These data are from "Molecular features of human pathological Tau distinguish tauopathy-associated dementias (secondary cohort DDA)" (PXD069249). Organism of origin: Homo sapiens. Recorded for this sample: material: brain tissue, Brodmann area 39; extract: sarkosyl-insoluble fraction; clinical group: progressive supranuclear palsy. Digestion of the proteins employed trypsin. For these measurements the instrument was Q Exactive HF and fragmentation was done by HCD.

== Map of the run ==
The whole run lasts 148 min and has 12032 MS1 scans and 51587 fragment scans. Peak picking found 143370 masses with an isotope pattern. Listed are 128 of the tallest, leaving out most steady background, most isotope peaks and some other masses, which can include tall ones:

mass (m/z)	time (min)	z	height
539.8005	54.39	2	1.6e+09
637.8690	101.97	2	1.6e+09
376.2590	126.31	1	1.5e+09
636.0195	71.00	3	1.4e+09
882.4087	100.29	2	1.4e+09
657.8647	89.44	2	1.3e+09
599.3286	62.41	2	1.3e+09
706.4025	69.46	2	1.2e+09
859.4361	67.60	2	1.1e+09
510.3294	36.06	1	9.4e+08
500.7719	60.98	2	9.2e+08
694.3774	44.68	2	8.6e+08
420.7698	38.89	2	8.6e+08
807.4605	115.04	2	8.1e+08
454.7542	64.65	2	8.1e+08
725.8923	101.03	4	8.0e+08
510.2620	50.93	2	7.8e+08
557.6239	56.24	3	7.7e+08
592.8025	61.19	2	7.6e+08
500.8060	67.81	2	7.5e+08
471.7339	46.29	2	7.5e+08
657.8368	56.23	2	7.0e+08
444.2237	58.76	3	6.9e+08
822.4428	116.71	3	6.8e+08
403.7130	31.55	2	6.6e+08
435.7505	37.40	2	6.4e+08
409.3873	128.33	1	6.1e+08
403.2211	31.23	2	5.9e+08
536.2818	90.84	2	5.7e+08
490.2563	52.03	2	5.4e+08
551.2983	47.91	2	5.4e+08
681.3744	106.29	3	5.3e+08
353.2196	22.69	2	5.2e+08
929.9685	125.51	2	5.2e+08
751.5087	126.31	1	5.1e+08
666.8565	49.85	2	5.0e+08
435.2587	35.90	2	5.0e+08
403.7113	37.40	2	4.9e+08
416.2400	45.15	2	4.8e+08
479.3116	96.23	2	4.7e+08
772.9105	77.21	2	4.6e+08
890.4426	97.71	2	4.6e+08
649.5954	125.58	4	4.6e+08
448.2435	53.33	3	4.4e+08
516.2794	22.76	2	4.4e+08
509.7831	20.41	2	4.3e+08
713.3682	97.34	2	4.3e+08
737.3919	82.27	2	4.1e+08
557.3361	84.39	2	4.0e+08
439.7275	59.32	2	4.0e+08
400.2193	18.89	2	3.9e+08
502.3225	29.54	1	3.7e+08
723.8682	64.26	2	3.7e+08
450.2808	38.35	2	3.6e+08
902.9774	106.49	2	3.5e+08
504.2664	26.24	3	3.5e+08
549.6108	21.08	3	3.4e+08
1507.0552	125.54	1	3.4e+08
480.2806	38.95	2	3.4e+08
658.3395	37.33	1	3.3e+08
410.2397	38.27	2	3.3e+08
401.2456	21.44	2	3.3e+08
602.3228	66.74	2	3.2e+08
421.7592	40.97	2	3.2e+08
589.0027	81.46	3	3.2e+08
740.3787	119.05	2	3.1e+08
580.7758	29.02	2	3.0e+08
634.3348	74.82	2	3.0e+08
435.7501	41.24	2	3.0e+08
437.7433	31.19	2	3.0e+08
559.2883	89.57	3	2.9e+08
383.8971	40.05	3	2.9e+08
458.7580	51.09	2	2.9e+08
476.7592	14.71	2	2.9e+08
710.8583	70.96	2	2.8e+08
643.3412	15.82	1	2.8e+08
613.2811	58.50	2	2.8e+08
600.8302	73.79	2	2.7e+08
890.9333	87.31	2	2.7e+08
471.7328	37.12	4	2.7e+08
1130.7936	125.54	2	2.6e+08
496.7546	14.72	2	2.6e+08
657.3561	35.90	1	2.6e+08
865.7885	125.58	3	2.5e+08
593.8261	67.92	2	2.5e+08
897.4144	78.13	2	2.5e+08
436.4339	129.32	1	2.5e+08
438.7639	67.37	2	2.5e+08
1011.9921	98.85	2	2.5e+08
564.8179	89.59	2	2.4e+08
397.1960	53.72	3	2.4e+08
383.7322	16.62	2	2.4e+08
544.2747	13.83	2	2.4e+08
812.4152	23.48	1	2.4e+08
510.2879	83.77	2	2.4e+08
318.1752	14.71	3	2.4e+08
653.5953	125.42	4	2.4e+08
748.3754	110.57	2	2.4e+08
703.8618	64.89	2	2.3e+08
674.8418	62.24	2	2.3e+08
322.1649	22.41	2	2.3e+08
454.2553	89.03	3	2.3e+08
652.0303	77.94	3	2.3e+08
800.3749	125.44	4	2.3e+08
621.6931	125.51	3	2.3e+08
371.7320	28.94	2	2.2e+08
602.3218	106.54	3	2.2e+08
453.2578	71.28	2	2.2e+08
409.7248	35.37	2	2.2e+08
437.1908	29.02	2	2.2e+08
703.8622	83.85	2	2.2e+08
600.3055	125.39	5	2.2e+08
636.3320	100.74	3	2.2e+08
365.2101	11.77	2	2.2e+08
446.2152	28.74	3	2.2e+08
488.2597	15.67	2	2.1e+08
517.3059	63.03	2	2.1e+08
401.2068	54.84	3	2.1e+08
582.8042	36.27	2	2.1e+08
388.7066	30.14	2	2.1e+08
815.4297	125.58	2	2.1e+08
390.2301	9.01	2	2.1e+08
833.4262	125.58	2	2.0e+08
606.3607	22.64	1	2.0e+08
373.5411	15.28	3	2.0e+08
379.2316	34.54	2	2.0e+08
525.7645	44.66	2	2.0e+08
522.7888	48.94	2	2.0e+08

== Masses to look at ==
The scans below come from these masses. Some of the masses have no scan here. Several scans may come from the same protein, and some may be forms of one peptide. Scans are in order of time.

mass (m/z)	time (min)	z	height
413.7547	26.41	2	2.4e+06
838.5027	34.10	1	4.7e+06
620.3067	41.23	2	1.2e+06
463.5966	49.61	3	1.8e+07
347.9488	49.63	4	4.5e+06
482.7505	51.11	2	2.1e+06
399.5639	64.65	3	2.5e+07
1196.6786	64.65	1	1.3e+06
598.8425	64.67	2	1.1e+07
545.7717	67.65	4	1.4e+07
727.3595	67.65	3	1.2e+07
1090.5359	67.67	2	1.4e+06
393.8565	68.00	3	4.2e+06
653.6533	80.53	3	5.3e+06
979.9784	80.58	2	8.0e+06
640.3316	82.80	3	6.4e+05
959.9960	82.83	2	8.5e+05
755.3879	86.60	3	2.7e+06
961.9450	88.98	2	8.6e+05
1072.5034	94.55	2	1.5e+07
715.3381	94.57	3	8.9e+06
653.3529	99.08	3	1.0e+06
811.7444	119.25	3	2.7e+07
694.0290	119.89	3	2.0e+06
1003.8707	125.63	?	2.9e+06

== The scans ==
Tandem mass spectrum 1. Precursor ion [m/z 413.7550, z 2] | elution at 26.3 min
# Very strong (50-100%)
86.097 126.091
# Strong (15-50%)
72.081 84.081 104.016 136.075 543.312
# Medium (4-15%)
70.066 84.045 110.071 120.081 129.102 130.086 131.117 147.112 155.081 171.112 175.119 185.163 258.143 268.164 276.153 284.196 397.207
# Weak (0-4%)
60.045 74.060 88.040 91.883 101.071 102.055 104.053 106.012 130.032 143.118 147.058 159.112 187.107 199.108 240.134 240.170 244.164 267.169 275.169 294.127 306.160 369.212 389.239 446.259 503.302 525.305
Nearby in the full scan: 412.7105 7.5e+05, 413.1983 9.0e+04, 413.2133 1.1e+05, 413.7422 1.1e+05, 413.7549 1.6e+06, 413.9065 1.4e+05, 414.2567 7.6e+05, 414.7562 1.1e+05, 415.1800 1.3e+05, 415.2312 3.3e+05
Rank 1: IGIPGLEK
Chance of being right: 0.99
Ions assigned: y1 +K 147.11, y2 +E 276.15, y3 +L 389.24, y4 +G 446.26, y5 +P 543.31, b2 +IG 171.11, b3 +I 284.20, y1-H2O 129.10, y1-NH3 130.09, y2-H2O 258.14, y5-H2O 525.31, a2 143.12, int(PG) 155.08, int(GIP) 268.16, int(PGLE) 397.21, imm P 70.07, imm E-H2O 84.05, imm K-NH3 84.08, imm L/I 86.10, imm E 102.06

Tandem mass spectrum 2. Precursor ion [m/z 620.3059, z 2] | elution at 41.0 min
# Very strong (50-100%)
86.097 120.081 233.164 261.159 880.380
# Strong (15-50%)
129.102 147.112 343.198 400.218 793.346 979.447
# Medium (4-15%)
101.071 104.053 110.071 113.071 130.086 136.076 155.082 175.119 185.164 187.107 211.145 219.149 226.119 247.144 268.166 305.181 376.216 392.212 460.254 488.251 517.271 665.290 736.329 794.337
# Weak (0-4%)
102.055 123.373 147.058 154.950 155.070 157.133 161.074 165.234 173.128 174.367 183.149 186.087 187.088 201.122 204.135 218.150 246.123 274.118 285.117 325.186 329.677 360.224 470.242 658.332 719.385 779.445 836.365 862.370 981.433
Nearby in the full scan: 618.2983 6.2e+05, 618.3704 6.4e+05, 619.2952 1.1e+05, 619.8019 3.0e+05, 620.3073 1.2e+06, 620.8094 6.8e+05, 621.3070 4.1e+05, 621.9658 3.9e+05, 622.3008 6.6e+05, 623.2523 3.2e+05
Rank 1: LFVSGAC[Propionamide]DASAK
Chance of being right: 0.99
Ions assigned: y1 +K 147.11, y2 +A 218.15, y3 +S 305.18, y4 +A 376.22, y6 +C[Propionamide]D 665.29, y7 +A 736.33, y8 +G 793.35, y9 +S 880.38, y10 +V 979.45, b2 +LF 261.16, b3 +V 360.22, y1-H2O 129.10, y1-NH3 130.09, y2-NH3 201.12, y9-H2O 862.37, a2 233.16, int(VS) 187.11, int(FV-CO) 219.15, int(FV) 247.14, imm L/I 86.10, imm F 120.08

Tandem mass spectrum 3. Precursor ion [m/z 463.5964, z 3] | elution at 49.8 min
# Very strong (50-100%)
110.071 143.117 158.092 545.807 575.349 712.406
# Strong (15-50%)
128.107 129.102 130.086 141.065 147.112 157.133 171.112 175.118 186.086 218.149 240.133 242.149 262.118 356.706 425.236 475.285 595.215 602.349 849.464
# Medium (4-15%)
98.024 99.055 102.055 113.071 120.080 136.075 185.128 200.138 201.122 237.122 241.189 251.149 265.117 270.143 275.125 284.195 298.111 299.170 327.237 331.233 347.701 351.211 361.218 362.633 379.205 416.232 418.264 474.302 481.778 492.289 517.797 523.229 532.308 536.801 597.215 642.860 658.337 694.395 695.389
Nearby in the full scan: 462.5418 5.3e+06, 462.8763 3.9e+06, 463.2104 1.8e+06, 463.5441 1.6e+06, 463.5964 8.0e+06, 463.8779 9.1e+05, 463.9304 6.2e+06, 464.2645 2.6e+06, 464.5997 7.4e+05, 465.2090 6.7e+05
Rank 1: NALGAIHHTISVR
Chance of being right: 0.99
Ions assigned: y1 +R 175.12, y3 +SV 361.22, y4 +I 474.30, y5 +T 575.35, y6 +H 712.41, y6(2+) 356.71, y7 +H 849.46, y7(2+) 425.24, y8(2+) +I 481.78, y10(2+) +GA 545.81, y11(2+) +L 602.35, b2 +NA 186.09, b3 +L 299.17, y6-H2O 694.40, y6-H2O(2+) 347.70, y7-H2O(2+) 416.23, y10-H2O(2+) 536.80, a2 158.09, int(LG-CO) 143.12, int(AL-CO) 157.13, int(LG) 171.11, int(AL) 185.13, int(IS) 201.12, int(ALG) 242.15, int(IH) 251.15, int(HH) 275.13, int(GAIH) 379.21, imm H 110.07

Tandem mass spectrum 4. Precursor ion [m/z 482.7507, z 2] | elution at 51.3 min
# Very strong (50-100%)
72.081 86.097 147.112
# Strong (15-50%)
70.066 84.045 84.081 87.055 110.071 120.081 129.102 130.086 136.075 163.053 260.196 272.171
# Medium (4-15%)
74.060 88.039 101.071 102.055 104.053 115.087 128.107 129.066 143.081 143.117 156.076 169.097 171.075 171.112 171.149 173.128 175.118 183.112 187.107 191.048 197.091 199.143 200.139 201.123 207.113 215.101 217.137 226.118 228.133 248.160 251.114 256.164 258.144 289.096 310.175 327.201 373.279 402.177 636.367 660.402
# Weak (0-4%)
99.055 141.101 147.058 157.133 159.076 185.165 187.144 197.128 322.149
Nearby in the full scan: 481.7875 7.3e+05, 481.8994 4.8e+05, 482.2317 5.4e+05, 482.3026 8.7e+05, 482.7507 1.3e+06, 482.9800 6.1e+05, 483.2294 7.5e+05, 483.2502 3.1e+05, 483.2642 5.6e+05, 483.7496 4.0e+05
Rank 1: none found

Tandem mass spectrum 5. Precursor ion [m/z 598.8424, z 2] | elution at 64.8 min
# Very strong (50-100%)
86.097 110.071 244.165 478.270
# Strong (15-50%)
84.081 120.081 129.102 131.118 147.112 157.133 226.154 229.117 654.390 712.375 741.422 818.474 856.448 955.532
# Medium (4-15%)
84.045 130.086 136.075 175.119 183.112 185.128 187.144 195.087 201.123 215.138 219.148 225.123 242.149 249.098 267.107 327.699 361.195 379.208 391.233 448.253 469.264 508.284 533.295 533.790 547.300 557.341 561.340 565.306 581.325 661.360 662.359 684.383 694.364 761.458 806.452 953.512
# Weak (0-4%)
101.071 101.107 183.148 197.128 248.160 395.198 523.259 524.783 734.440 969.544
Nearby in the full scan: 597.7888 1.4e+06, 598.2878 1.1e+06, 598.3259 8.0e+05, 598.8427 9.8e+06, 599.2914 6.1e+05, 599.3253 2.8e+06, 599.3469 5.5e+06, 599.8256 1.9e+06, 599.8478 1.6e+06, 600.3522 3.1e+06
Rank 1: LQHGSILGFPK
Chance of being right: 0.99
Ions assigned: y1 +K 147.11, y2 +P 244.17, y3 +F 391.23, y4 +G 448.25, y5 +L 561.34, y7 +SI 761.46, y8 +G 818.47, y9 +H 955.53, y9(2+) 478.27, b2 +LQ 242.15, b3 +H 379.21, b5 +GS 523.26, b8 +ILG 806.45, b9 +F 953.51, y1-H2O 129.10, y1-NH3 130.09, y2-H2O 226.15, y9-H2O(2+) 469.26, y10-H2O(2+) 533.30, y10-NH3(2+) 533.79, b2-NH3 225.12, b3-H2O 361.20, int(SI-H2O) 183.11, int(HG) 195.09, int(SI) 201.12, imm Q-NH3 84.05, imm K-NH3 84.08, imm L/I 86.10, imm Q 101.07, imm K 101.11, imm H 110.07, imm F 120.08

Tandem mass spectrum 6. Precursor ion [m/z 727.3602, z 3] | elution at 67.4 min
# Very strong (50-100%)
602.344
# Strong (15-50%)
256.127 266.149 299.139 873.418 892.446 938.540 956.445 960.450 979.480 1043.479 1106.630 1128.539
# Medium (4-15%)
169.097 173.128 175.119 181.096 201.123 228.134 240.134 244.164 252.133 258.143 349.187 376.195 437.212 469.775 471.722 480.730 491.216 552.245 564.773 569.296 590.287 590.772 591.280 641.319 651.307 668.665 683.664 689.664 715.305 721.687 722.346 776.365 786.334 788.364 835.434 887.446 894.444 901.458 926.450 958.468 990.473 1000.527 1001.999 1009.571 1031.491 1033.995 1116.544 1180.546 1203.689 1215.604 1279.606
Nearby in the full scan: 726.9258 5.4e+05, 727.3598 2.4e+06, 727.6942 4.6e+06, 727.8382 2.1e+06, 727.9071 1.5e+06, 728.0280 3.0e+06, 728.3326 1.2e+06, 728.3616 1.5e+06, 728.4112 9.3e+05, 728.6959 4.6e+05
Rank 1: ISGASEKDIVHSGLAYTM[Oxidation]ER
Chance of being right: 0.99
Ions assigned: y1 +R 175.12, y4 +TM[Oxidation]E 552.25, y5 +Y 715.31, y6 +A 786.33, y8 +GL 956.45, y9 +S 1043.48, y10 +H 1180.55, y10(2+) 590.77, y11 +V 1279.61, y16(2+) 926.45, y18(2+) +GA 990.47, y19(2+) +S 1034.00, y19(3+) 689.66, b2 +IS 201.12, b3 +G 258.14, b9 901.46, b10 +V 1000.53, b11(2+) +H 569.30, b13(2+) +SG 641.32, y5-CH4SO 651.31, y6-CH4SO 722.35, y7-CH4SO 835.43, y8-CH4SO 892.45, y9-CH4SO 979.48, y10-CH4SO 1116.54, y11-CH4SO 1215.60, y16-CH4SO(2+) 894.44, b3-H2O 240.13, a2 173.13, p-NH3(3+) 721.69, y10(2+) iso1 591.28
Apparently also in the isolation window: YYPASPWVDNSR [z=2] - y3 376.20, y4 491.22, y5 590.29, y6 776.37, y7 873.42, y8 960.45, y9 1031.49, y10 1128.54

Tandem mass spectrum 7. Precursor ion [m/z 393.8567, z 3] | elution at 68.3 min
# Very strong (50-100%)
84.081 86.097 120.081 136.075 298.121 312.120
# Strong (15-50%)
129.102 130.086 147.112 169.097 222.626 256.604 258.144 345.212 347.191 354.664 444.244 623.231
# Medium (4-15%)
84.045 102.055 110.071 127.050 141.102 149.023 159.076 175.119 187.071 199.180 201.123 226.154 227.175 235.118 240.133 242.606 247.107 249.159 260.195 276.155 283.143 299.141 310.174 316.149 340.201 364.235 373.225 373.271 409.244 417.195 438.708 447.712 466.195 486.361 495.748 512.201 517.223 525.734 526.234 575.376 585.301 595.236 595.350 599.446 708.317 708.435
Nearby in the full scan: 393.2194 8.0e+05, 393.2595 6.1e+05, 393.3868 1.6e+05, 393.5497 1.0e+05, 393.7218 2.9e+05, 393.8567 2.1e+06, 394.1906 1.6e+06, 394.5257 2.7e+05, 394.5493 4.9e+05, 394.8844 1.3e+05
Rank 1: KDISAMEEEK
Chance of being right: 0.90
Ions assigned: y1 +K 147.11, y2 +E 276.16, y9(2+) 526.23, b4 444.24, b4(2+) 222.63, b5(2+) +A 258.14, b9(2+) 517.22, y1-H2O 129.10, y1-NH3 130.09, int(DIS) 316.15, imm E-H2O 84.05, imm K-NH3 84.08, imm L/I 86.10, imm E 102.06

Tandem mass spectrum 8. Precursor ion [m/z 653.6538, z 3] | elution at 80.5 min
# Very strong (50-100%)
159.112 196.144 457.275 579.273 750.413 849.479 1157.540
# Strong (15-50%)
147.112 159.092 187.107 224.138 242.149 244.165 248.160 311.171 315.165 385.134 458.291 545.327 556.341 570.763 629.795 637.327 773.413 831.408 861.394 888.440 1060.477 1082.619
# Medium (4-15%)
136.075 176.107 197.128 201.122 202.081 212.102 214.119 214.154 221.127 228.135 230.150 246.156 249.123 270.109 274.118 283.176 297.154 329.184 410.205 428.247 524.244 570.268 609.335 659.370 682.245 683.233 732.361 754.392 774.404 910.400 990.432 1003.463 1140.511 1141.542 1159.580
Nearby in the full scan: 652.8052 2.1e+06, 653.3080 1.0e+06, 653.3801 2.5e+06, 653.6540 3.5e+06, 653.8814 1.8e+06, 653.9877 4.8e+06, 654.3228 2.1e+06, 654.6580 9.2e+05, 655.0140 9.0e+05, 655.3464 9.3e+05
Rank 1: SVQLSWTPGDDNNSPITK
Chance of being right: 0.99
Ions assigned: y1 +K 147.11, y2 +T 248.16, y4 +PI 458.29, y5 +S 545.33, y6 +N 659.37, y7 +N 773.41, y8 +D 888.44, y9 +D 1003.46, y10 +G 1060.48, y11 +P 1157.54, y11(2+) 579.27, y12(2+) +T 629.80, b2 +SV 187.11, b3 +Q 315.17, b4 +L 428.25, y2-H2O 230.15, y11-NH3 1140.51, y11-H2O(2+) 570.27, y11-NH3(2+) 570.76, b3-H2O 297.15, a2 159.11, int(LS) 201.12, int(NS) 202.08, int(QL-CO) 214.15, int(VQ) 228.14, int(QL) 242.15, int(PGD) 270.11, int(SW) 274.12, int(QLS-H2O) 311.17, int(QLS) 329.18, int(PGDD) 385.13, imm W 159.09

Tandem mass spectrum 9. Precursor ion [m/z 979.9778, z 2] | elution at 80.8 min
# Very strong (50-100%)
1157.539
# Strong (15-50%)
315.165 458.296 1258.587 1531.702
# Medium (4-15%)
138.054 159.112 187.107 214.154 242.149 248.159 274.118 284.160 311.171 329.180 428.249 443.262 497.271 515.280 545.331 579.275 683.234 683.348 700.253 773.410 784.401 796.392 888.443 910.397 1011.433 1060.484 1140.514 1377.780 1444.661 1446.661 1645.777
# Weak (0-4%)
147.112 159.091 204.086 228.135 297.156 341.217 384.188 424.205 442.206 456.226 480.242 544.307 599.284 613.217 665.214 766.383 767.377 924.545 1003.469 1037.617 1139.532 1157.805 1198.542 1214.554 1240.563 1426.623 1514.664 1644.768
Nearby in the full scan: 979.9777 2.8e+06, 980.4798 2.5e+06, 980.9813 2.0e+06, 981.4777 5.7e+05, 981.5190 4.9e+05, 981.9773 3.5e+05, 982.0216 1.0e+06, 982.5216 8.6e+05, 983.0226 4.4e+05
Same neutral mass as scan 8, in a different charge state and at about the same time. The peaks in common include scan 8's y4, y5, y7, y8, y9, y10, y11 and y11(2+).
Rank 1: SVQLSWTPGDDNNSPITK
Chance of being right: 0.99
Ions assigned: y1 +K 147.11, y2 +T 248.16, y4 +PI 458.30, y5 +S 545.33, y7 +NN 773.41, y8 +D 888.44, y9 +D 1003.47, y10 +G 1060.48, y11 +P 1157.54, y11(2+) 579.28, y12 +T 1258.59, y13 +W 1444.66, y14 +S 1531.70, y15 +L 1644.77, b2 +SV 187.11, b3 +Q 315.17, b4 +L 428.25, b5 +S 515.28, y11-H2O 1139.53, y11-NH3 1140.51, y12-H2O 1240.56, y14-NH3 1514.66, b3-H2O 297.16, b5-H2O 497.27, b6-H2O 683.35, b7-H2O 784.40, a2 159.11, int(QL-CO) 214.15, int(VQ) 228.14, int(QL) 242.15, int(SW) 274.12, int(QLS-H2O) 311.17, int(QLS) 329.18, int(VQL) 341.22, int(WTPG) 442.21, int(PGDDNN) 613.22, imm W 159.09

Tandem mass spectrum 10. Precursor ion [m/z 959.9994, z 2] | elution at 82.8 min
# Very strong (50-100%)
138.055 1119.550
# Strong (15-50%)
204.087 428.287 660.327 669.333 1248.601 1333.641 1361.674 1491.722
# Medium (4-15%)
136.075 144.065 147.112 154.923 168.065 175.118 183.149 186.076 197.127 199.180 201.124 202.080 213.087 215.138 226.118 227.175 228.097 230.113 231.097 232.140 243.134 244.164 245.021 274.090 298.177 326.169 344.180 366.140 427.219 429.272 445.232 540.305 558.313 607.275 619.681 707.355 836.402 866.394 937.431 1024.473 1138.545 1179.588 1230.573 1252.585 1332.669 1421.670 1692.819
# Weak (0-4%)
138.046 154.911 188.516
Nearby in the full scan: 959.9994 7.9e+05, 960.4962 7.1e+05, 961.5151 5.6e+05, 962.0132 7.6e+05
Rank 1: ITLTEIEPSVETTTQEK
Chance of being right: 0.99
Ions assigned: y1 +K 147.11, y6 707.36, y7 +E 836.40, y10 +PSV 1119.55, y11 +E 1248.60, y12 +I 1361.67, b2 +IT 215.14, b4 +LT 429.27, b5 +E 558.31, y11-H2O 1230.57, b2-H2O 197.13, b5-H2O 540.31, int(LTE-H2O) 326.17, int(LTE) 344.18, int(IEPS) 427.22, int(TLTE) 445.23

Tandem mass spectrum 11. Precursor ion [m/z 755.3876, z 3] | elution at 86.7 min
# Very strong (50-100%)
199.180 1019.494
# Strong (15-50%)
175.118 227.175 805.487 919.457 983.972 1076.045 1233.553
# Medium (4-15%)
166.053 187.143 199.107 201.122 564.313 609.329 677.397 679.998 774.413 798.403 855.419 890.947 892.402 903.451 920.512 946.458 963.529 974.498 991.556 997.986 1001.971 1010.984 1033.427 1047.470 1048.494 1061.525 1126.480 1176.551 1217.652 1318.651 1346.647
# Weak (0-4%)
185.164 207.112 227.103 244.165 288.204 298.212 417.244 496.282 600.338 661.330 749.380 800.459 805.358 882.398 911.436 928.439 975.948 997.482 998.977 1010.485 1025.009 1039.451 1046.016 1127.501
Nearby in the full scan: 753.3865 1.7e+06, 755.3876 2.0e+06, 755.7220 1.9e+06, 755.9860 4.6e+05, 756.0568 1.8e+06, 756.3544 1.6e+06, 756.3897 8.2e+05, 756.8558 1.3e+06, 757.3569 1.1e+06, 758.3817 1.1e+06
Rank 1: unassigned

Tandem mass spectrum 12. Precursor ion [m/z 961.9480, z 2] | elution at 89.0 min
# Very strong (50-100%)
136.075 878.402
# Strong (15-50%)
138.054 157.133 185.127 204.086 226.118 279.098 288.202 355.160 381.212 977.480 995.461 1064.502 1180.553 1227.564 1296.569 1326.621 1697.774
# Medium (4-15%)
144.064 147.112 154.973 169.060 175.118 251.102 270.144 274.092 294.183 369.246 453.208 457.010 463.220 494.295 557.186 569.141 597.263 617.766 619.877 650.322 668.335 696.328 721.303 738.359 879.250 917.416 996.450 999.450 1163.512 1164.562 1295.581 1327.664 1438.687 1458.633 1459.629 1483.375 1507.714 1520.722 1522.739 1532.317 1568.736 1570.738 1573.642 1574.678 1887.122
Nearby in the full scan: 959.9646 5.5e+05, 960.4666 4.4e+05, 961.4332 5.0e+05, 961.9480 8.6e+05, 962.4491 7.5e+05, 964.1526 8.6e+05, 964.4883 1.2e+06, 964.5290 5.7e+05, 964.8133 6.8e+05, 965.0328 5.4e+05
Rank 1: PQEGGQVYSVPMGGMMVR
Chance of being right: 0.99
Ions assigned: y1 +R 175.12, y8 878.40, y10 +SV 1064.50, y11 +Y 1227.56, y12 +V 1326.62, y15 +GGQ 1568.74, y16 +E 1697.77, b2 +PQ 226.12, b3 +E 355.16, b6 +GGQ 597.26, b7 +V 696.33, a7 668.34, int(YS) 251.10, imm Y 136.08

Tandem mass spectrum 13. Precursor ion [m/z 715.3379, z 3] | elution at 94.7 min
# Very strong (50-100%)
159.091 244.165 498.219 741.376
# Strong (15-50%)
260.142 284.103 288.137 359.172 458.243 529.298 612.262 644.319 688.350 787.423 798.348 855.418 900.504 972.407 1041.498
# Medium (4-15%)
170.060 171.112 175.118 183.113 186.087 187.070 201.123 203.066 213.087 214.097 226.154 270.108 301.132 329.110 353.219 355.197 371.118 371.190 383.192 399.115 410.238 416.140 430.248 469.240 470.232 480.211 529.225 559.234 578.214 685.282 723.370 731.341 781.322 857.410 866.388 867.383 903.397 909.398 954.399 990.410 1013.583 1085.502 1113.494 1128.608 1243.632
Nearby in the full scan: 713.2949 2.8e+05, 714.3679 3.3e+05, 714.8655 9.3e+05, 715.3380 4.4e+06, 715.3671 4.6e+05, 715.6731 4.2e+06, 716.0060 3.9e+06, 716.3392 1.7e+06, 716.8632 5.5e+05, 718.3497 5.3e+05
Rank 1: C[Propionamide]IAVGESDGSIWNPDGIDPK
Chance of being right: 0.99
Ions assigned: y2 +PK 244.17, y5 +GID 529.30, y7 +PD 741.38, y7(2+) 371.19, y8 +N 855.42, y9 +W 1041.50, b2 +C[Propionamide]I 288.14, b3 +A 359.17, b4 +V 458.24, b7 +GES 731.34, b9 +DG 903.40, b10 +S 990.41, y2-H2O 226.15, y7-H2O 723.37, b10-H2O 972.41, b11-H2O 1085.50, a2 260.14, a4 430.25, int(AV) 171.11, int(SI-H2O) 183.11, int(GE) 187.07, int(SI) 201.12, int(SD) 203.07, int(PD) 213.09, int(PDG) 270.11, int(PDGI) 383.19, int(PDGID) 498.22, imm W 159.09
Apparently also in the isolation window: ANDDIIVNWVNR [z=2] - y1 175.12, b2 186.09, b4 416.14, b5 529.23, y5 688.35, y6 787.42, y7 900.50, y8 1013.58, y9 1128.61

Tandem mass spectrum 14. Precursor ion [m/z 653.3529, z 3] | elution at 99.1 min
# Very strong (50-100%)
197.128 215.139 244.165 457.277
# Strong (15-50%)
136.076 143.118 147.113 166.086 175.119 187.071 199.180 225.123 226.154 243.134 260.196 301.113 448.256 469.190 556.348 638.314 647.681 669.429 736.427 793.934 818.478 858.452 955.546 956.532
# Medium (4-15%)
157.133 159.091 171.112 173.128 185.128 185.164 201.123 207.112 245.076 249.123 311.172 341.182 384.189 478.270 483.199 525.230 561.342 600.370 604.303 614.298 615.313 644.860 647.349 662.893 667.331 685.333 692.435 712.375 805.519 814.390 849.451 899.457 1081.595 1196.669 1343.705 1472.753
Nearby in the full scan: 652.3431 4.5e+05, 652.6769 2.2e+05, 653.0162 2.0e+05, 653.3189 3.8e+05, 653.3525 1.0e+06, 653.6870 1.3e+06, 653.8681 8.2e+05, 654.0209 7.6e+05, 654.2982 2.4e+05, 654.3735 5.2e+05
Relative to scan 5, the neutral mass is about 761.37 Da heavier. The peaks in common include scan 5's y1, y2, y4, y5, y8, y9 and y9(2+).
Rank 1: ELEDFKLQHGSILGFPK
Chance of being right: 0.99
Ions assigned: y1 +K 147.11, y2 +P 244.17, y4 +GF 448.26, y5 +L 561.34, y8 +GSI 818.48, y9 +H 955.55, y9(2+) 478.27, y11 +LQ 1196.67, y12(2+) +K 662.89, y13(2+) +F 736.43, y14(2+) +D 793.93, y15(2+) +E 858.45, b2 +EL 243.13, y2-H2O 226.15, y15-H2O(2+) 849.45, b2-H2O 225.12, b4-H2O 469.19, a2 215.14, p-H2O(3+) 647.35, p-NH3(3+) 647.68

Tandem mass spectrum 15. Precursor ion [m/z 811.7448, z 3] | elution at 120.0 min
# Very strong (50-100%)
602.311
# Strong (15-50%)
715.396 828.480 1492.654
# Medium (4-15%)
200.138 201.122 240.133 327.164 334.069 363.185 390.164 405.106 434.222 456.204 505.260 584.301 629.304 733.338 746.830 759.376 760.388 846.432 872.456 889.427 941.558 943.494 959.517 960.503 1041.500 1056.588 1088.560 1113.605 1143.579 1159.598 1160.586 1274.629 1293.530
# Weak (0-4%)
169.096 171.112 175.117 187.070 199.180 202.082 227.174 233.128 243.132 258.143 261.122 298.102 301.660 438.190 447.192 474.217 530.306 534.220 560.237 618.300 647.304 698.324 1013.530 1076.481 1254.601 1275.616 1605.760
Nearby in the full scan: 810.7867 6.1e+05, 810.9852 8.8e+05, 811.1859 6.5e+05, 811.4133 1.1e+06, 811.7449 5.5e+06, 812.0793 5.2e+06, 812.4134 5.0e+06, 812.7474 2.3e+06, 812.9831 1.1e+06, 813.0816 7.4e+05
Rank 1: KPYEGSILEADC[Propionamide]DILIPAASEK
Chance of being right: 0.90
Ions assigned: y3 +SEK 363.19, y4 +A 434.22, y5 +A 505.26, y6 +P 602.31, y6(2+) 301.66, y7 +I 715.40, y8 +L 828.48, y9 +I 941.56, y10 +D 1056.59, b10 1088.56, b13 +DC[Propionamide]D 1492.65, b13(2+) 746.83, y2-H2O 258.14, y6-H2O 584.30, int(PA) 169.10, int(EG) 187.07, int(IL-CO) 199.18, int(SI) 201.12, int(IL) 227.17, int(PY-CO) 233.13, int(PAA) 240.13, int(LE) 243.13, int(PY) 261.12, int(PAAS) 327.16, int(PYE) 390.16, int(DC[Propionamide]D) 405.11, int(PAASE) 456.20, int(PYEGS) 534.22, int(PYEGSI) 647.30

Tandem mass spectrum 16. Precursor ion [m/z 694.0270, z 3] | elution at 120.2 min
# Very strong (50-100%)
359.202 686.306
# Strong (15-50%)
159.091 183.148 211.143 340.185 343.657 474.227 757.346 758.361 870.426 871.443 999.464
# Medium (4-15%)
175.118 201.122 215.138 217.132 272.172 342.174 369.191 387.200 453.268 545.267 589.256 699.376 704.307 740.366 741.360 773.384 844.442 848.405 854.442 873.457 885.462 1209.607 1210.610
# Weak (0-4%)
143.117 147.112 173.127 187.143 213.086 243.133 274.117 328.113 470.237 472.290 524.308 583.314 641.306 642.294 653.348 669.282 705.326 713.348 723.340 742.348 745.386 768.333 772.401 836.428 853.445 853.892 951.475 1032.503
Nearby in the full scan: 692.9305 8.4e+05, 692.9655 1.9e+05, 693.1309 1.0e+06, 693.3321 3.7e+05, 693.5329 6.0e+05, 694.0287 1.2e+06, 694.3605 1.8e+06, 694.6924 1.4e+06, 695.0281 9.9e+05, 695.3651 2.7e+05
Rank 1: ISWLTNGVPIEIAPDDPSR
Chance of being right: 0.99
Ions assigned: y1 +R 175.12, y3 +PS 359.20, y4 +D 474.23, y5 +D 589.26, y6 +P 686.31, y6(2+) 343.66, y7 +A 757.35, y8 +I 870.43, y9 +E 999.46, y11 +PI 1209.61, y14(2+) +NGV 740.37, b2 +IS 201.12, b3 +W 387.20, b7 772.40, y3-NH3 342.17, y6-NH3 669.28, b3-H2O 369.19, b5-H2O 583.31, b8-H2O 853.45, b8-NH3 854.44, b9-NH3 951.48, a2 173.13, int(PI-CO) 183.15, int(LT-CO) 187.14, int(PI) 211.14, int(PD) 213.09, int(LT) 215.14, int(IE) 243.13, int(SW) 274.12, int(PDD) 328.11, int(PIE) 340.19, int(PIEI) 453.27, int(PIEIA) 524.31, imm W 159.09, y11 iso1 1210.61

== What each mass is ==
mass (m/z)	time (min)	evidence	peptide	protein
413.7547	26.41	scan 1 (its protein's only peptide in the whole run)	IGIPGLEK	OR51E2 (rests on one peptide)
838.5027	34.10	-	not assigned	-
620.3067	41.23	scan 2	LFVSGAC[Propionamide]DASAK	GNB1
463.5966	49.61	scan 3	NALGAIHHTISVR	NRCAM
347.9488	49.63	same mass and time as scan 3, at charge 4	NALGAIHHTISVR	NRCAM
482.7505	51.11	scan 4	not assigned	-
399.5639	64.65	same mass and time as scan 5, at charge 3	LQHGSILGFPK	GLUD1 (or a close relative)
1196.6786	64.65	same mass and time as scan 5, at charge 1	LQHGSILGFPK	GLUD1 (or a close relative)
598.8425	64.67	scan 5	LQHGSILGFPK	GLUD1 (or a close relative)
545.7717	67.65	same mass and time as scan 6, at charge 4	ISGASEKDIVHSGLAYTM[Oxidation]ER	GLUD1
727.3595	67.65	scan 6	ISGASEKDIVHSGLAYTM[Oxidation]ER	GLUD1
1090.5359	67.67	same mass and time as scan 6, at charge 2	ISGASEKDIVHSGLAYTM[Oxidation]ER	GLUD1
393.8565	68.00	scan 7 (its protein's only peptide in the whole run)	KDISAMEEEK	IFT81 (rests on one peptide)
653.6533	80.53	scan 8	SVQLSWTPGDDNNSPITK	NRCAM
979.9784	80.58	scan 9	SVQLSWTPGDDNNSPITK	NRCAM
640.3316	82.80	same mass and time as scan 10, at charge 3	ITLTEIEPSVETTTQEK	RTN1
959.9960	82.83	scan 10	ITLTEIEPSVETTTQEK	RTN1
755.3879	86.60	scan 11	not assigned	-
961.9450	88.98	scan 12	PQEGGQVYSVPMGGMMVR	PSMB6
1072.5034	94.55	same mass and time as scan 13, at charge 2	C[Propionamide]IAVGESDGSIWNPDGIDPK	GLUD1 (or a close relative)
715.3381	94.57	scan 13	C[Propionamide]IAVGESDGSIWNPDGIDPK	GLUD1 (or a close relative)
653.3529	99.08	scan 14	ELEDFKLQHGSILGFPK	GLUD1 (or a close relative)
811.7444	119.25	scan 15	KPYEGSILEADC[Propionamide]DILIPAASEK	GLUD1
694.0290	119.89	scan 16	ISWLTNGVPIEIAPDDPSR	NRCAM
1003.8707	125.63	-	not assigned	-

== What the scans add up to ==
- Scans 3, 8, 9 and 16: 3 peptides of Neuronal cell adhesion molecule (NRCAM, Q92823). These scans cover residues 344-356, 392-410 and 662-679 of its 1304 residues.
- Scans 5, 6, 13, 14 and 15: 5 peptides of Glutamate dehydrogenase 1, mitochondrial (GLUD1, P00367). These scans cover residues 327-363, 365-386 and 497-516 of its 558 residues. 3 of the peptides could also come from a close relative.